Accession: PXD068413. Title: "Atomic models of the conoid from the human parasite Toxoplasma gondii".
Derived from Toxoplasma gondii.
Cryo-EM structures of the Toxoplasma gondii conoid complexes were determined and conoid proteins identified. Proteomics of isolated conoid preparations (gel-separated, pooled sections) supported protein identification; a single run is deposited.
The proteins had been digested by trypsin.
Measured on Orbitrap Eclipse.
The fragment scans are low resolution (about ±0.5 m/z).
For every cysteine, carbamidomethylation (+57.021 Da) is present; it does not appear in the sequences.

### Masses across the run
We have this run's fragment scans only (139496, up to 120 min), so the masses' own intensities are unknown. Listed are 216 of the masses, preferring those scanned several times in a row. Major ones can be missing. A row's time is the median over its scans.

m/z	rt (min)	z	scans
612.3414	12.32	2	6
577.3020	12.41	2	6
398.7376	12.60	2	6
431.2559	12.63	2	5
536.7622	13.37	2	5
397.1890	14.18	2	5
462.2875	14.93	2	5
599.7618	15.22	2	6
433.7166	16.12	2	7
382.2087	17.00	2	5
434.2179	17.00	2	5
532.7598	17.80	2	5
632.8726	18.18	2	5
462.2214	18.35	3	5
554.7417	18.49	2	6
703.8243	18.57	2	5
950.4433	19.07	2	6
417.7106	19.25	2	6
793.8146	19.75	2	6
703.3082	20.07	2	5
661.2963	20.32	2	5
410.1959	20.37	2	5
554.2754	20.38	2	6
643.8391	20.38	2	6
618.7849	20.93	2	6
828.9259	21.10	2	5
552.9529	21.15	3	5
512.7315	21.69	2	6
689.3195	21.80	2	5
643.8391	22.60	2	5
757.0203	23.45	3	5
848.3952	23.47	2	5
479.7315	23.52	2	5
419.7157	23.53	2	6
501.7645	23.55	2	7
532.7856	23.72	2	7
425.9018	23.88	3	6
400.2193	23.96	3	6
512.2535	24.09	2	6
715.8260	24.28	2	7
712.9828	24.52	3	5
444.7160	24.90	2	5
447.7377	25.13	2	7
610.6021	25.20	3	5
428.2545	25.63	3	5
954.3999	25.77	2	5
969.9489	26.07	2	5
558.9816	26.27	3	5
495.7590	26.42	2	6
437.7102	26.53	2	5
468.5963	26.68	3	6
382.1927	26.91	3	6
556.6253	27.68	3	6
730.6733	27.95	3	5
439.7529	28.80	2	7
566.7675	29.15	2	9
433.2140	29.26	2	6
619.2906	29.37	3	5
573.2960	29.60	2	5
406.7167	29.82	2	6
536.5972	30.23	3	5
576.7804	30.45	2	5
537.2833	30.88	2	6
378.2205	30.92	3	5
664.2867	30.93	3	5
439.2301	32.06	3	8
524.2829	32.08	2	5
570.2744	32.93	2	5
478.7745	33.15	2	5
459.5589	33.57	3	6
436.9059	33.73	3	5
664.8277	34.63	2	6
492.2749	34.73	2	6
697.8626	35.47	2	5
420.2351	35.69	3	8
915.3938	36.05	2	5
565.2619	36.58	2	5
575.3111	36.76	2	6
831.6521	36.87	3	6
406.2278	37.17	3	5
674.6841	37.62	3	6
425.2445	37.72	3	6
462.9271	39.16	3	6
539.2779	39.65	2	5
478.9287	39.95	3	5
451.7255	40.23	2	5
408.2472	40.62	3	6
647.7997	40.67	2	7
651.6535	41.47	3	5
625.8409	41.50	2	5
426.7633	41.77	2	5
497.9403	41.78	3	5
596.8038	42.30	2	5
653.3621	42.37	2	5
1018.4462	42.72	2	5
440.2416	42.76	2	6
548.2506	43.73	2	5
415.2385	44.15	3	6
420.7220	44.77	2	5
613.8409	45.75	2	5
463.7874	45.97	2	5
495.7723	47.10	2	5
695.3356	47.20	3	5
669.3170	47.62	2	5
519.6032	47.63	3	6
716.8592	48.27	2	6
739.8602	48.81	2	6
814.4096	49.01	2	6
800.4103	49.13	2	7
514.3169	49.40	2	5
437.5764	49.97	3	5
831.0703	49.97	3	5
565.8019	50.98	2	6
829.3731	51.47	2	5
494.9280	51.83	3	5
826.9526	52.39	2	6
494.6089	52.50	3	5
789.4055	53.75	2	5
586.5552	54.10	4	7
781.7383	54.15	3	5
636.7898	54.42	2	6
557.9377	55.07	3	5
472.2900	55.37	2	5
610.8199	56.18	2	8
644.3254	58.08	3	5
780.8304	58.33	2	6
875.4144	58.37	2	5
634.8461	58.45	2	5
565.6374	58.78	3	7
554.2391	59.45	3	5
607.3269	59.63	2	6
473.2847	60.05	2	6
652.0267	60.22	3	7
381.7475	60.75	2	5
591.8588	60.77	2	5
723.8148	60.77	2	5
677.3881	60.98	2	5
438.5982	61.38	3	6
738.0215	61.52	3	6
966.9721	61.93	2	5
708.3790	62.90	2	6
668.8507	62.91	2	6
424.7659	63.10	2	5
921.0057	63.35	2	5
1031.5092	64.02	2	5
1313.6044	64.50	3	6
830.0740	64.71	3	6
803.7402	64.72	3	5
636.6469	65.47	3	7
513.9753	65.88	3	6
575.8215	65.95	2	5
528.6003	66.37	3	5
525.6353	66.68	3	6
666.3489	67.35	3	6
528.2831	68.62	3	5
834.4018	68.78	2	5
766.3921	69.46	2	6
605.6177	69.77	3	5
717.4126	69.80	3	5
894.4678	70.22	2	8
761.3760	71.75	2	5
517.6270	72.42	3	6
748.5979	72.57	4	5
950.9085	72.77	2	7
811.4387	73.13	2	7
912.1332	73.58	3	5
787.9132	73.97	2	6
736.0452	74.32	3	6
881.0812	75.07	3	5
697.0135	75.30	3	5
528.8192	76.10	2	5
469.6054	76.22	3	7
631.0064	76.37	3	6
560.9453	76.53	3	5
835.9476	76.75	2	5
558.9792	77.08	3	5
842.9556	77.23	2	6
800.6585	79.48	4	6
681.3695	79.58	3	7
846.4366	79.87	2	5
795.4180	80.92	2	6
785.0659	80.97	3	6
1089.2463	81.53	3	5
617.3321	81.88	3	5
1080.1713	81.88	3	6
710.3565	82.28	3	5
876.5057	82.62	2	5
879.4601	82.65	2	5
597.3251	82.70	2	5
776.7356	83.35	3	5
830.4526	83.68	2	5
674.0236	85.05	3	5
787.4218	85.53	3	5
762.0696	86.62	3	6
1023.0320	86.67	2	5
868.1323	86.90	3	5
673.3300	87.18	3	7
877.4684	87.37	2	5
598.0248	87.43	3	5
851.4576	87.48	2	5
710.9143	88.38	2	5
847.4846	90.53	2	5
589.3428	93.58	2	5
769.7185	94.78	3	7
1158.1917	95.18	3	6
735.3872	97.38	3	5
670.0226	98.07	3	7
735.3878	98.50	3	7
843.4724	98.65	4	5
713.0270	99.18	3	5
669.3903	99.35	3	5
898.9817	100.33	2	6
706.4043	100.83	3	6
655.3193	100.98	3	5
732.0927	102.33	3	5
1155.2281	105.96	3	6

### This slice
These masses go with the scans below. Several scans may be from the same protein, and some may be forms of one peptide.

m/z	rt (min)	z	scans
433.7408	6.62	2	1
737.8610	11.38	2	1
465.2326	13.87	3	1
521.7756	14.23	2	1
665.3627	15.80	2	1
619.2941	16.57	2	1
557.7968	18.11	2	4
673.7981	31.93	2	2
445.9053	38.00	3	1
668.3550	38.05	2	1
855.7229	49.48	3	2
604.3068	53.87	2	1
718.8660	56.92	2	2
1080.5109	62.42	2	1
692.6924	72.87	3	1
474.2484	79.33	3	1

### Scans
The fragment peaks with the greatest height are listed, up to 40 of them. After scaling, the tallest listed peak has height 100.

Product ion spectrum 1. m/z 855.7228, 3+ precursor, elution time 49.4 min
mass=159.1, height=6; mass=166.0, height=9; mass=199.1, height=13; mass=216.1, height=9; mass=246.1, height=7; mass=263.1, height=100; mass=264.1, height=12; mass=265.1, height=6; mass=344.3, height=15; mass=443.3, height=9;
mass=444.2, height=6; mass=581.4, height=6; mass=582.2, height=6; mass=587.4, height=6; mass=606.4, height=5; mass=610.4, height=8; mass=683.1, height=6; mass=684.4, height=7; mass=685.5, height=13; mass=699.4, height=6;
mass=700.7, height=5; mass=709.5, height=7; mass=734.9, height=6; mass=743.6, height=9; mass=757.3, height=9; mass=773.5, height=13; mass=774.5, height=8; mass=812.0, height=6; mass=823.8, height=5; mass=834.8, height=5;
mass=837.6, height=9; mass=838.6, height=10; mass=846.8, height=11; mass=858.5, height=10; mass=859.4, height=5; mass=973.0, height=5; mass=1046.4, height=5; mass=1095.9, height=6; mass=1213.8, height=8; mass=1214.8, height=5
Fragment assignments: 166.0 y1; 263.1 y2; 216.1 b2; 344.3 b3; 443.3 b4; 606.4 b5; 610.4 b10++; 199.1 b2-NH3; 1046.4 b9-NH3
Rank 1: SQQVYVEDNRQVEENQNELPM[Oxidation]
Match probability: 90%
Close rivals: none close
From: Casein kinase I (Q6QNM1)

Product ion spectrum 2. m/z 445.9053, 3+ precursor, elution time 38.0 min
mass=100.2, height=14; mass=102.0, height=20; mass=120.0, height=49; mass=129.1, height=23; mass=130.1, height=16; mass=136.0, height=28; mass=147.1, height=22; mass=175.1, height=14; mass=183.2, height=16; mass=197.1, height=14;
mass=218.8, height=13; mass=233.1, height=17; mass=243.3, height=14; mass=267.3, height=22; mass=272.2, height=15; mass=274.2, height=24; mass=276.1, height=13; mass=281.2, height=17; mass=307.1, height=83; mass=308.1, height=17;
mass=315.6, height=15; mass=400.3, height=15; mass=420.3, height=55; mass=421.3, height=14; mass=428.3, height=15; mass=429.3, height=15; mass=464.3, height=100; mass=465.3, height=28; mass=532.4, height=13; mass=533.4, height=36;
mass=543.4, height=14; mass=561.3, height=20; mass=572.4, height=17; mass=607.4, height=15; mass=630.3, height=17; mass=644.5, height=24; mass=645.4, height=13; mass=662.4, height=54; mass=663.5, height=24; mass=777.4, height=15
Fragment assignments: 147.1 y1; 307.1 y2; 420.3 y3; 533.4 y4; 267.3 y4++; 662.4 y5; 276.1 b2; 464.3 b4; 561.3 b5; 281.2 b5++; 129.1 y1-H2O; 272.2 b5-H2O++; 421.3 y3 isotope; 465.3 b4 isotope; 663.5 y5 isotope
Rank 1: KM[Oxidation]STPIEILCK
Match probability: 99%
Close rivals: none close
From: Casein kinase I (Q6QNM1)

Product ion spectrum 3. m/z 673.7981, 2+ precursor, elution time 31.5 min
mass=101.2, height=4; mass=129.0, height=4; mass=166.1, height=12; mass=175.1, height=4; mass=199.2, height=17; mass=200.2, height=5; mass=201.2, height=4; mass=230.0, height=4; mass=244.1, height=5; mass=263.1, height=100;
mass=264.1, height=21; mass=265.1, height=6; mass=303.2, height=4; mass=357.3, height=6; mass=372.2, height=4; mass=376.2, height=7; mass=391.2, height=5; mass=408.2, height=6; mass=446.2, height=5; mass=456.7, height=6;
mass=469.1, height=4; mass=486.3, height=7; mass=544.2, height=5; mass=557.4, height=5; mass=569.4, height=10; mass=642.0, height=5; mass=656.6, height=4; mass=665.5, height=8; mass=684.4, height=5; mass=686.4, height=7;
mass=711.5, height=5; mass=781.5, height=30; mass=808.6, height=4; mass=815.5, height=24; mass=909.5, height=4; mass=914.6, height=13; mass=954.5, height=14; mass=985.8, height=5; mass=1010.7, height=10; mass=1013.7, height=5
Fragment assignments: 166.1 y1; 263.1 y2; 376.2 y3; 357.3 b3; 486.3 b4; 469.1 b4-NH3; 711.5 b6-NH3; 954.5 b8-NH3; 101.2 a1
Rank 1: QVEENQNELPM[Oxidation]
Match probability: 99%
Close rivals: none close
From: Casein kinase I (Q6QNM1)

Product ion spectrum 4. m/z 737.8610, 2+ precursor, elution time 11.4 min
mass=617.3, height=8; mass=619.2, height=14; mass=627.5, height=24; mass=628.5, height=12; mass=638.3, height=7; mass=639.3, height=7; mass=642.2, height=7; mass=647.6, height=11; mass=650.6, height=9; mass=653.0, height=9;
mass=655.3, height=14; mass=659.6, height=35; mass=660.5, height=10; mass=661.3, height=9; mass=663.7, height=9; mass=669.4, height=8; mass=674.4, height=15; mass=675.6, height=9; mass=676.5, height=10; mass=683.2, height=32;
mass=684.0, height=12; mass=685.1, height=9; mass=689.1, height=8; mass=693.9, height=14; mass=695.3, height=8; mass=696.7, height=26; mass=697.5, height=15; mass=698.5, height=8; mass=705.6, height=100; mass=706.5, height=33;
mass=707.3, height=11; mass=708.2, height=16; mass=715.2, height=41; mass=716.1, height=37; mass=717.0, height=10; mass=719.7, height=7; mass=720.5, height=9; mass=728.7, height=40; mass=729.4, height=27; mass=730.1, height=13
Fragment assignments: 674.4 b6; 728.7 precursor-H2O++
Rank 1: EKEESANGQAAVGGK
Match probability: 60%
Close rivals: none close
From: Bromodomain-containing protein (TGME49_263580, S8F505), if the peptide is right

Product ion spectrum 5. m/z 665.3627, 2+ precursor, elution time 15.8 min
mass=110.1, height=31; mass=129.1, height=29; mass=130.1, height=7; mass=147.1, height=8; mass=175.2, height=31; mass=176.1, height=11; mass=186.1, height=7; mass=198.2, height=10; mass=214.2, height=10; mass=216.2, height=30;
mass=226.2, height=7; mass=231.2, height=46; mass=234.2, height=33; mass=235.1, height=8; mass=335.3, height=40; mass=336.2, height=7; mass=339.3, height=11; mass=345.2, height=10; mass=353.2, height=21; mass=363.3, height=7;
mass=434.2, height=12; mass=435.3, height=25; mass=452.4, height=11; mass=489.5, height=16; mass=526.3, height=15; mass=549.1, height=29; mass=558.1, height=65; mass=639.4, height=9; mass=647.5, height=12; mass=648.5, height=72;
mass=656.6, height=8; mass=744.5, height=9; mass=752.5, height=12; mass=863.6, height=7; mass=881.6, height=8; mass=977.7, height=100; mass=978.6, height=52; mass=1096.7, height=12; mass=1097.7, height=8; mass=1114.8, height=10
Fragment assignments: 147.1 y1; 234.2 y2; 363.3 y3; 526.3 y4; 639.4 y5; 752.5 y6; 977.7 y8; 489.5 y8++; 1114.8 y9; 558.1 y9++; 216.2 b2; 353.2 b3; 1096.7 b9; 129.1 y1-H2O; 345.2 y3-H2O; 863.6 y7-NH3; 198.2 b2-H2O; 335.3 b3-H2O; 549.1 b9++ or y9-H2O++; 656.6 precursor-H2O++; 110.1 Imm-H; 978.6 y8 isotope
Rank 1: SKHPQLLYESK
Match probability: 99%
Close rivals: none close
From: Casein kinase I (Q6QNM1)

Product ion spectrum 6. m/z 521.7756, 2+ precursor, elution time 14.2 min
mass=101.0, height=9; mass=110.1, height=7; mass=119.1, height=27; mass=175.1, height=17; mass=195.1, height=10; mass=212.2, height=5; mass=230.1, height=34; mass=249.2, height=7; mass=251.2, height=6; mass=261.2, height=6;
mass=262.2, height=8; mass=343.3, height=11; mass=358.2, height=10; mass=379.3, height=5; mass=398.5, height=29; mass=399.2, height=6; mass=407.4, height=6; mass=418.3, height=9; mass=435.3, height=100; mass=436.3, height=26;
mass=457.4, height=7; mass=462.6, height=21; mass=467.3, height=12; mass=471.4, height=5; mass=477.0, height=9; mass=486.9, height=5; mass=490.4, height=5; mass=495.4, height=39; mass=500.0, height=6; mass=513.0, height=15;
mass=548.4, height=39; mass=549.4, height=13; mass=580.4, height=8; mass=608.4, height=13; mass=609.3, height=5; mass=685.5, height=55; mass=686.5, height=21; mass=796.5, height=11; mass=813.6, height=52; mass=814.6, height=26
Fragment assignments: 175.1 y1; 435.3 y3; 548.4 y4; 685.5 y5; 343.3 y5++; 813.6 y6; 407.4 y6++; 471.4 y7++; 230.1 b2; 358.2 b3; 495.4 b4; 608.4 b5; 418.3 y3-NH3; 796.5 y6-NH3; 212.2 b2-H2O; 580.4 a5; 513.0 precursor-H2O++; 110.1 Imm-H; 436.3 y3 isotope; 549.4 y4 isotope; 609.3 b5 isotope; 686.5 y5 isotope; 814.6 y6 isotope
Rank 1: TQQHIPYR
Match probability: 99%
Close rivals: none close
From: Casein kinase I (Q6QNM1)

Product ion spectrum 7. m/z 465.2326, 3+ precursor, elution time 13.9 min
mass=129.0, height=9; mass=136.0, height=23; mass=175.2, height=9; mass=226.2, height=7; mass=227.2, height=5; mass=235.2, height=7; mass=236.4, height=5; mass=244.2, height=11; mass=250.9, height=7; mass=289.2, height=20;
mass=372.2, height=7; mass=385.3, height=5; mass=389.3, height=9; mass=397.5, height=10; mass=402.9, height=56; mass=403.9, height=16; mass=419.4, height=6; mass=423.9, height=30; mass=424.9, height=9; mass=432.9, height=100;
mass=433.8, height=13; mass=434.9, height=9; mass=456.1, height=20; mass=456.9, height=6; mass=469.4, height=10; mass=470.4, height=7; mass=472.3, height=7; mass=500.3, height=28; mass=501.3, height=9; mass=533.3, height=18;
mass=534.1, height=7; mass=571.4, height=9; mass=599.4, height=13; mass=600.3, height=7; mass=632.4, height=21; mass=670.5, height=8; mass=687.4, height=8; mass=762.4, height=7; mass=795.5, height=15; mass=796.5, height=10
Fragment assignments: 175.2 y1; 289.2 y2; 533.3 y4; 632.4 y5; 795.5 y6; 244.2 b2; 372.2 b3; 500.3 b4; 250.9 b4++; 599.4 b5; 762.4 b6; 389.3 y6-H2O++; 226.2 b2-H2O; 472.3 a4; 136.0 Imm-Y; 501.3 b4 isotope; 534.1 y4 isotope; 600.3 b5 isotope
Rank 1: RSQQVYVEDNR
Match probability: 99%
Close rivals: none close
From: Casein kinase I (Q6QNM1)

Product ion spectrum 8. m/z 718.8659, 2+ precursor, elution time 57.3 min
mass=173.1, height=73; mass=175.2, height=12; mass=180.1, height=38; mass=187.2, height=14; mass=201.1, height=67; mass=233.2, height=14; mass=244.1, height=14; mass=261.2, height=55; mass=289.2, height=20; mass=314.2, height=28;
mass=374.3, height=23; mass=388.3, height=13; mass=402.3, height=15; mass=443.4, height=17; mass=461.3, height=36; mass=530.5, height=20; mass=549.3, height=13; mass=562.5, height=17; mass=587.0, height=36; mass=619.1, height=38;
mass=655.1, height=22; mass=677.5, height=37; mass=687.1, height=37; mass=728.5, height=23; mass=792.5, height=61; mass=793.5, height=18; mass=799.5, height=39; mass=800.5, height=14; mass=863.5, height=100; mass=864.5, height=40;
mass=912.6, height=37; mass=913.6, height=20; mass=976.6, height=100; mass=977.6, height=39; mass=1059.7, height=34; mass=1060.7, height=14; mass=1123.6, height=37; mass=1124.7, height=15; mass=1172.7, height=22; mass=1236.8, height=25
Fragment assignments: 175.2 y1; 289.2 y2; 402.3 y3; 549.3 y4; 677.5 y5; 792.5 y6; 863.5 y7; 976.6 y8; 1123.6 y9; 562.5 y9++; 1236.8 y10; 619.1 y10++; 201.1 b2; 314.2 b3; 461.3 b4; 443.4 b4-H2O; 173.1 a2; 793.5 y6 isotope; 864.5 y7 isotope; 977.6 y8 isotope; 1124.7 y9 isotope
Rank 1: TVLM[Oxidation]LADQM[Oxidation]LNR
Match probability: 99%
Close rivals: none close
From: Casein kinase I (Q6QNM1)

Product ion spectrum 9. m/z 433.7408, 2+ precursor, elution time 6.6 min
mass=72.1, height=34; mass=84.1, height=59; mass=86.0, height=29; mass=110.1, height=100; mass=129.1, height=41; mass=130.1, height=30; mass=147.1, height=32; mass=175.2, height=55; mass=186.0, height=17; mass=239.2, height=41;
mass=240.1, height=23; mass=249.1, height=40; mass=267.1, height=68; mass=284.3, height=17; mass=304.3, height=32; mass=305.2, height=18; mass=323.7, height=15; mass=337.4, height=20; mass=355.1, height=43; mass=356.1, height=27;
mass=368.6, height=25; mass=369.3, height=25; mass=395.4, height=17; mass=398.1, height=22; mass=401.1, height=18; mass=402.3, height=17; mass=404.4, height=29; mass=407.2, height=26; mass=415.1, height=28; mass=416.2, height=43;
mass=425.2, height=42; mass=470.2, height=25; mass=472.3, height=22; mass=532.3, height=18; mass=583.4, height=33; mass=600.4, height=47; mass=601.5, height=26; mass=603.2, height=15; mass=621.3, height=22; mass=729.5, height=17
Fragment assignments: 147.1 y1; 404.4 y4; 600.4 y6; 729.5 y7; 267.1 b2; 621.3 b6; 129.1 y1-H2O; 249.1 b2-H2O; 532.3 b5-H2O; 603.2 b6-H2O; 239.2 a2; 425.2 precursor-H2O++; 72.1 Imm-V
Rank 1: HEPVSAVK
Match probability: 99%
Close rivals: none close
From: Bromodomain-containing protein (TGME49_263580, S8F505)

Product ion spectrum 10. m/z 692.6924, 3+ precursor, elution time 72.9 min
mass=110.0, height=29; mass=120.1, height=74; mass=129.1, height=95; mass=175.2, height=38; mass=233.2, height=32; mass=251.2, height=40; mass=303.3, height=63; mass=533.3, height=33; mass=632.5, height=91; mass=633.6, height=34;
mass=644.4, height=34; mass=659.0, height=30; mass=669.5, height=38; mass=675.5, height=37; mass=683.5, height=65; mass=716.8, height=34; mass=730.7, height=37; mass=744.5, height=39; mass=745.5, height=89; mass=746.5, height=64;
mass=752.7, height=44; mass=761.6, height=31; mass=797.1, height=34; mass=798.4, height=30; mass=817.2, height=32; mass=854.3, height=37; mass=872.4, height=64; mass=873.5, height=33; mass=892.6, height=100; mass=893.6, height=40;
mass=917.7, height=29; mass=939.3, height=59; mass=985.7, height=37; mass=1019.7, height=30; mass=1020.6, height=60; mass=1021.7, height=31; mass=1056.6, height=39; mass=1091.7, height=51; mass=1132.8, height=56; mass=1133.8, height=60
Fragment assignments: 175.2 y1; 303.3 y2; 533.3 y4; 632.5 y5; 745.5 y6; 892.6 y7; 1020.6 y8; 1091.7 y9; 752.7 y13++; 817.2 y14++; 939.3 y16++; 644.4 b6; 872.4 b8; 985.7 b9; 1056.6 b10; 120.1 Imm-F; 633.6 y5 isotope; 873.5 b8 isotope; 893.6 y7 isotope; 1021.7 y8 isotope
Rank 1: AKDEEAVELAQFLVDDKR
Match probability: 99%
Close rivals: none close
From: Bromodomain-containing protein (TGME49_263580, S8F505)

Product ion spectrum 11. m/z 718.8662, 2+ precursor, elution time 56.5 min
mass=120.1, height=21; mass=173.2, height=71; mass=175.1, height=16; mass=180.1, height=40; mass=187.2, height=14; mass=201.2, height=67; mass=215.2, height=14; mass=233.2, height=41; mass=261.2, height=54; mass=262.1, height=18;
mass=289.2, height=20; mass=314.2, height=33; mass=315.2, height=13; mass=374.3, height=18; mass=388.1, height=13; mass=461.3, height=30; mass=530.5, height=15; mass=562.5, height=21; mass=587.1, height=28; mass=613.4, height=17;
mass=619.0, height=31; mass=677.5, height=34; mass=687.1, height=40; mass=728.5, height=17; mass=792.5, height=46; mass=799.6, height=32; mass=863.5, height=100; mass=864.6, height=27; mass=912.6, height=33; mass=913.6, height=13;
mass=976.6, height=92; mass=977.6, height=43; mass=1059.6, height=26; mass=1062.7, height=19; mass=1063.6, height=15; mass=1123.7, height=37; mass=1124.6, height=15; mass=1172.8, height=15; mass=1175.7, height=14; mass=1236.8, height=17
Same precursor as scan 8. Shared peaks include that scan's y5, y6, y7, y8, y9, y9++, y10 and y10++.
Fragment assignments: 175.1 y1; 289.2 y2; 677.5 y5; 792.5 y6; 863.5 y7; 976.6 y8; 1123.7 y9; 562.5 y9++; 1236.8 y10; 619.0 y10++; 201.2 b2; 314.2 b3; 461.3 b4; 173.2 a2; 864.6 y7 isotope; 977.6 y8 isotope; 1124.6 y9 isotope
Rank 1: TVLM[Oxidation]LADQM[Oxidation]LNR
Match probability: 99%
Close rivals: none close
From: Casein kinase I (Q6QNM1)

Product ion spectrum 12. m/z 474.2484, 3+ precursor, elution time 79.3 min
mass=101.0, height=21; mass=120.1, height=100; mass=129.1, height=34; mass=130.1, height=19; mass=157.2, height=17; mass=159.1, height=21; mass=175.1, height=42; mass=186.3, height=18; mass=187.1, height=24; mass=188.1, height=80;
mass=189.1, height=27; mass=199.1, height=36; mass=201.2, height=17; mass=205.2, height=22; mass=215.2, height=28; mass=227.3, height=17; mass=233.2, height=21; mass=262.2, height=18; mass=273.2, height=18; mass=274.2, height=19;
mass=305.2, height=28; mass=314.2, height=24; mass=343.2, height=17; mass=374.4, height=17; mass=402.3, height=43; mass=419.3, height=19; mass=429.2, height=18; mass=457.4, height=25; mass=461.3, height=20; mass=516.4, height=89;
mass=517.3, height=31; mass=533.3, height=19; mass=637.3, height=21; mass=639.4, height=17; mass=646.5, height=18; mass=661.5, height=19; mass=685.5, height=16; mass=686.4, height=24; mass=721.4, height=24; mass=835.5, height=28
Against scan 8, this peptide measures about 15.99 Da lighter. Shared peaks include scan 8's b2, b3, b4, y1 and y3. Shifted by that mass: scan 8's y4 to 533.3, y5 to 661.5.
Fragment assignments: 175.1 y1; 402.3 y3; 533.3 y4; 661.5 y5; 201.2 b2; 314.2 b3; 461.3 b4; 157.2 y1-H2O
Rank 1: TVLM[Oxidation]LADQMLNR
Match probability: 98%
Close rivals: none close
From: Casein kinase I (Q6QNM1)

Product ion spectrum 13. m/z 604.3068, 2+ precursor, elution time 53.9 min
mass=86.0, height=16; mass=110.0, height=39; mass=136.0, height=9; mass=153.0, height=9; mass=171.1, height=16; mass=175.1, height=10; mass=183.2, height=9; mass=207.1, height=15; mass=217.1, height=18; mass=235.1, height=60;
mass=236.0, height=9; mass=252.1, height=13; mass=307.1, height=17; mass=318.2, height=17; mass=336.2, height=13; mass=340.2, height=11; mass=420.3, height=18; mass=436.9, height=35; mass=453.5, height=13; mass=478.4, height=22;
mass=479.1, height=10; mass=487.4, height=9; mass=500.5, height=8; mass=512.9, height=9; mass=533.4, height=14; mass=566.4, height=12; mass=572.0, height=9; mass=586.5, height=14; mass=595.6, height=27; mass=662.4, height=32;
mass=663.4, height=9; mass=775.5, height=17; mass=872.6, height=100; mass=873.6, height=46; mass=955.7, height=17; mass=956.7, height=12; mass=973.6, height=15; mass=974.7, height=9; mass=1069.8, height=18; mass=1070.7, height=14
Relative to scan 2, this peptide measures about 128.10 Da lighter. Shared peaks include scan 2's y2, y3, y4 and y5. Shifted by that mass: that scan's b4 to 336.2 (b3 here).
Fragment assignments: 307.1 y2; 420.3 y3; 533.4 y4; 662.4 y5; 775.5 y6; 872.6 y7; 436.9 y7++; 973.6 y8; 487.4 y8++; 235.1 b2; 336.2 b3; 478.4 y8-H2O++; 217.1 b2-H2O; 318.2 b3-H2O; 207.1 a2; 595.6 precursor-H2O++; 86.0 Imm-L/I; 663.4 y5 isotope; 873.6 y7 isotope; 974.7 y8 isotope
Rank 1: M[Oxidation]STPIEILCK
Match probability: 99%
Close rivals: none close
From: Casein kinase I (Q6QNM1)

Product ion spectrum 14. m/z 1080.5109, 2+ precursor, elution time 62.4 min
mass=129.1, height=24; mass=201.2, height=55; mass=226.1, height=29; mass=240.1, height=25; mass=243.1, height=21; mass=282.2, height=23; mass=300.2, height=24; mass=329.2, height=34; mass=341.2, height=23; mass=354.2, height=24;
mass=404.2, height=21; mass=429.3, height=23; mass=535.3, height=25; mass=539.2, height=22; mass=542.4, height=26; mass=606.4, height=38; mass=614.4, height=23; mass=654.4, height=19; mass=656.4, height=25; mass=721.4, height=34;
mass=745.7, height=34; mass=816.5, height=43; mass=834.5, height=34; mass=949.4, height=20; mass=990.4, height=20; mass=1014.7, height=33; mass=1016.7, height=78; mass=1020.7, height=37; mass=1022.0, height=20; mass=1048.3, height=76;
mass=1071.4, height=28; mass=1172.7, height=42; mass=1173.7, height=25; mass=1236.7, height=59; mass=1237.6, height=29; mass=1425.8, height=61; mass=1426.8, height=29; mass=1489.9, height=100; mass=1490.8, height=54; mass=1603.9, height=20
Fragment assignments: 535.3 y4; 606.4 y5; 721.4 y6; 834.5 y7; 949.4 y8; 1020.7 y9; 1236.7 y11; 1489.9 y14; 745.7 y14++; 1603.9 y15; 300.2 b3; 429.3 b4; 129.1 y1-H2O; 404.2 y3-H2O; 816.5 y7-H2O; 282.2 b3-H2O; 539.2 b5-H2O; 654.4 b6-NH3; 201.2 a2; 1071.4 precursor-H2O++; 1237.6 y11 isotope; 1490.8 y14 isotope
Rank 1: EVAEQNPGVSEADLDALQM[Oxidation]K
Match probability: 99%
Close rivals: none close
From: Bromodomain-containing protein (TGME49_263580, S8F505)

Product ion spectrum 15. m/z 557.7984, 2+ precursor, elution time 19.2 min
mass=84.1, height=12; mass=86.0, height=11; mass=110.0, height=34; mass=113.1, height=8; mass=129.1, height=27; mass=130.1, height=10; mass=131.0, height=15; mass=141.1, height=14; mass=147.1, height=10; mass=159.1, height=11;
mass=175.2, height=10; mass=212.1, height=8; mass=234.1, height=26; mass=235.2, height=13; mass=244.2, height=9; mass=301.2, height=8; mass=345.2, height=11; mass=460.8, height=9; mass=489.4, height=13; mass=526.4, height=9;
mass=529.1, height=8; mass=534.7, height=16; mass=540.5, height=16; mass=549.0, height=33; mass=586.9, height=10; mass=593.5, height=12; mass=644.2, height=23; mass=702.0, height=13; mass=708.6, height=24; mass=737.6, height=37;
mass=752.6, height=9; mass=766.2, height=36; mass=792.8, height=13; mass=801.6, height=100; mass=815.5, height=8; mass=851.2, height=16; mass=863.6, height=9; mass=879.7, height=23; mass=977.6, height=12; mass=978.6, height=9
Against scan 5, the neutral mass is about 215.13 Da lighter. Shared peaks include that scan's y1, y2, y4, y8 and y8++.
Fragment assignments: 147.1 y1; 234.1 y2; 526.4 y4; 977.6 y8; 489.4 y8++; 129.1 y1-H2O; 345.2 b3-H2O or y3-H2O; 752.6 y6 or b6; 863.6 b7-H2O or y7-NH3; 549.0 precursor-H2O++; 86.0 Imm-L/I; 978.6 y8 isotope
Rank 1: HPQLLYESK
Match probability: 99%
Close rivals: none close
From: Casein kinase I (Q6QNM1)

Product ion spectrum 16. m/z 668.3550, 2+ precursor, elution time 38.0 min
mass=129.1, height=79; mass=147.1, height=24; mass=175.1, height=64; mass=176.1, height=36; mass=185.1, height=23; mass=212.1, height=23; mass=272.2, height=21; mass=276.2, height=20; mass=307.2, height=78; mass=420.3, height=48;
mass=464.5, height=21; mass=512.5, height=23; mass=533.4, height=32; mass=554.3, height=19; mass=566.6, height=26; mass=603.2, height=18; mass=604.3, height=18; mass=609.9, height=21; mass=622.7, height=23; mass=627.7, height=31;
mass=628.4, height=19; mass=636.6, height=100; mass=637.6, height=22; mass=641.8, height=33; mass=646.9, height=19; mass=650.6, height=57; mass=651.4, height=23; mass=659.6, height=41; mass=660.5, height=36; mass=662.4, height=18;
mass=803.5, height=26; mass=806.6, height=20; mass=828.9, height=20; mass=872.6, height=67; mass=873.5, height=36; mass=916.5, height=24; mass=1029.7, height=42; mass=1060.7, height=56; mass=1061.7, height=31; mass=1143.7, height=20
Same neutral mass as scan 2, at another charge and at about the same time. The peaks in common include scan 2's b2, b4, y1, y2, y3, y4 and y5.
Fragment assignments: 147.1 y1; 307.2 y2; 420.3 y3; 533.4 y4; 662.4 y5; 872.6 y7; 1060.7 y9; 604.3 y10++; 276.2 b2; 464.5 b4; 803.5 b7; 916.5 b8; 1029.7 b9; 659.6 precursor-H2O++; 873.5 y7 isotope; 1061.7 y9 isotope
Rank 1: KM[Oxidation]STPIEILCK
Match probability: 99%
Close rivals: none close
From: Casein kinase I (Q6QNM1)

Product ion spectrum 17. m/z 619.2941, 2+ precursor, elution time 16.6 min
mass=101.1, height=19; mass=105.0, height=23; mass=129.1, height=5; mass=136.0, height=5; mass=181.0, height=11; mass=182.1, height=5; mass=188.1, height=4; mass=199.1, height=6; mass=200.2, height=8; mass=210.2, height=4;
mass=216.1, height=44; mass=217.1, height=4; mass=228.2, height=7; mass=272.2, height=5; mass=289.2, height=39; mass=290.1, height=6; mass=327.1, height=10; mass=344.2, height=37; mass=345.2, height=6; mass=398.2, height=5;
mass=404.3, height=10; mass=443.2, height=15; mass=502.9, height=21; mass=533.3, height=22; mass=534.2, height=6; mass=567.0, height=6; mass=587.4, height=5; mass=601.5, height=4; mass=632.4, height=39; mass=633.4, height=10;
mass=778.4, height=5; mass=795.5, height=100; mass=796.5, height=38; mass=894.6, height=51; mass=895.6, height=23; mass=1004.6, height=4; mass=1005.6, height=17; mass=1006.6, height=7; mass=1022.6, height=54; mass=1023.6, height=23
Against scan 7, this peptide measures about 156.10 Da lighter. Shared peaks include that scan's y2, y4, y5 and y6. Moved by the same mass: that scan's b3 to 216.1 (b2 here), b4 to 344.2 (b3 here), b5 to 443.2 (b4 here).
Fragment assignments: 289.2 y2; 404.3 y3; 533.3 y4; 632.4 y5; 795.5 y6; 398.2 y6++; 894.6 y7; 1022.6 y8; 216.1 b2; 344.2 b3; 443.2 b4; 272.2 y2-NH3; 778.4 y6-NH3; 1004.6 y8-H2O; 1005.6 y8-NH3; 502.9 y8-H2O++; 567.0 y9-H2O++; 199.1 b2-NH3; 327.1 b3-NH3; 188.1 a2; 136.0 Imm-Y; 534.2 y4 isotope; 633.4 y5 isotope; 796.5 y6 isotope; 895.6 y7 isotope; 1006.6 y8-NH3 isotope; 1023.6 y8 isotope
Rank 1: SQQVYVEDNR
Match probability: 99%
Close rivals: none close
From: Casein kinase I (Q6QNM1)

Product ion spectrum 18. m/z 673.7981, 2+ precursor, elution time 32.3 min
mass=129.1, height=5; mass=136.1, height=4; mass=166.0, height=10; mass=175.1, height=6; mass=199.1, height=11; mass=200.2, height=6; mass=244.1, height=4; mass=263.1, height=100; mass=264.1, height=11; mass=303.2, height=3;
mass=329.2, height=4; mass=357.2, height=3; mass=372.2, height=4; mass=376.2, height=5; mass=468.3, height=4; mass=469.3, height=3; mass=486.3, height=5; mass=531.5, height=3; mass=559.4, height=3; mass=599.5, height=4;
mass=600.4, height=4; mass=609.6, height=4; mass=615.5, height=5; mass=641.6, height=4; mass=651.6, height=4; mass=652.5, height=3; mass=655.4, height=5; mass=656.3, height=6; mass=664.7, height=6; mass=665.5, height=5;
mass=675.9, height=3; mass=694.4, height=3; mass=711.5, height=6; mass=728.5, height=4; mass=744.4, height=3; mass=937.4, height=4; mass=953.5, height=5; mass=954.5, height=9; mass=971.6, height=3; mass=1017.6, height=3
Same precursor as scan 3. Recurring here: scan 3's b3, b4, y1, y2 and y3.
Fragment assignments: 166.0 y1; 263.1 y2; 376.2 y3; 357.2 b3; 486.3 b4; 728.5 b6; 971.6 b8; 468.3 b4-H2O; 953.5 b8-H2O; 954.5 b8-NH3; 329.2 a3
Rank 1: QVEENQNELPM[Oxidation]
Match probability: 99%
Close rivals: none close
From: Casein kinase I (Q6QNM1)

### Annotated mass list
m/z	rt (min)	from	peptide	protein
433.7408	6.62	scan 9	HEPVSAVK	Bromodomain-containing protein (S8F505)
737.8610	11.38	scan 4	EKEESANGQAAVGGK (uncertain)	Bromodomain-containing protein (S8F505), if the peptide is right
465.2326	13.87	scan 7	RSQQVYVEDNR	Casein kinase I (Q6QNM1)
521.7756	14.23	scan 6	TQQHIPYR	Casein kinase I (Q6QNM1)
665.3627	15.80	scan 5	SKHPQLLYESK	Casein kinase I (Q6QNM1)
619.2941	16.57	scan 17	SQQVYVEDNR	Casein kinase I (Q6QNM1)
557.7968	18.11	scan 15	HPQLLYESK	Casein kinase I (Q6QNM1)
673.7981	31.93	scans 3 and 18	QVEENQNELPM[Oxidation]	Casein kinase I (Q6QNM1)
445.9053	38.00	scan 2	KM[Oxidation]STPIEILCK	Casein kinase I (Q6QNM1)
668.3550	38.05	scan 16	KM[Oxidation]STPIEILCK	Casein kinase I (Q6QNM1)
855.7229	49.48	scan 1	SQQVYVEDNRQVEENQNELPM[Oxidation]	Casein kinase I (Q6QNM1)
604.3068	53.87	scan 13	M[Oxidation]STPIEILCK	Casein kinase I (Q6QNM1)
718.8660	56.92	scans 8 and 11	TVLM[Oxidation]LADQM[Oxidation]LNR	Casein kinase I (Q6QNM1)
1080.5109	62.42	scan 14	EVAEQNPGVSEADLDALQM[Oxidation]K	Bromodomain-containing protein (S8F505)
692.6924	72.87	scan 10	AKDEEAVELAQFLVDDKR	Bromodomain-containing protein (S8F505)
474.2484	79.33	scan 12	TVLM[Oxidation]LADQMLNR	Casein kinase I (Q6QNM1)

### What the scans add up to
- Scans 1, 2, 3, 5, 6, 7, 8, 11, 12, 13, 15, 16, 17 and 18: 10 peptides of Casein kinase I (Q6QNM1). These scans cover residues 44-54, 104-115, 161-168, 232-242 and 303-324 of its 324 residues.
- Scans 9, 10 and 14: 3 peptides of Bromodomain-containing protein (TGME49_263580, S8F505). These scans cover residues 66-73, 86-105 and 130-147 of its 714 residues. Scan 4 may belong here too.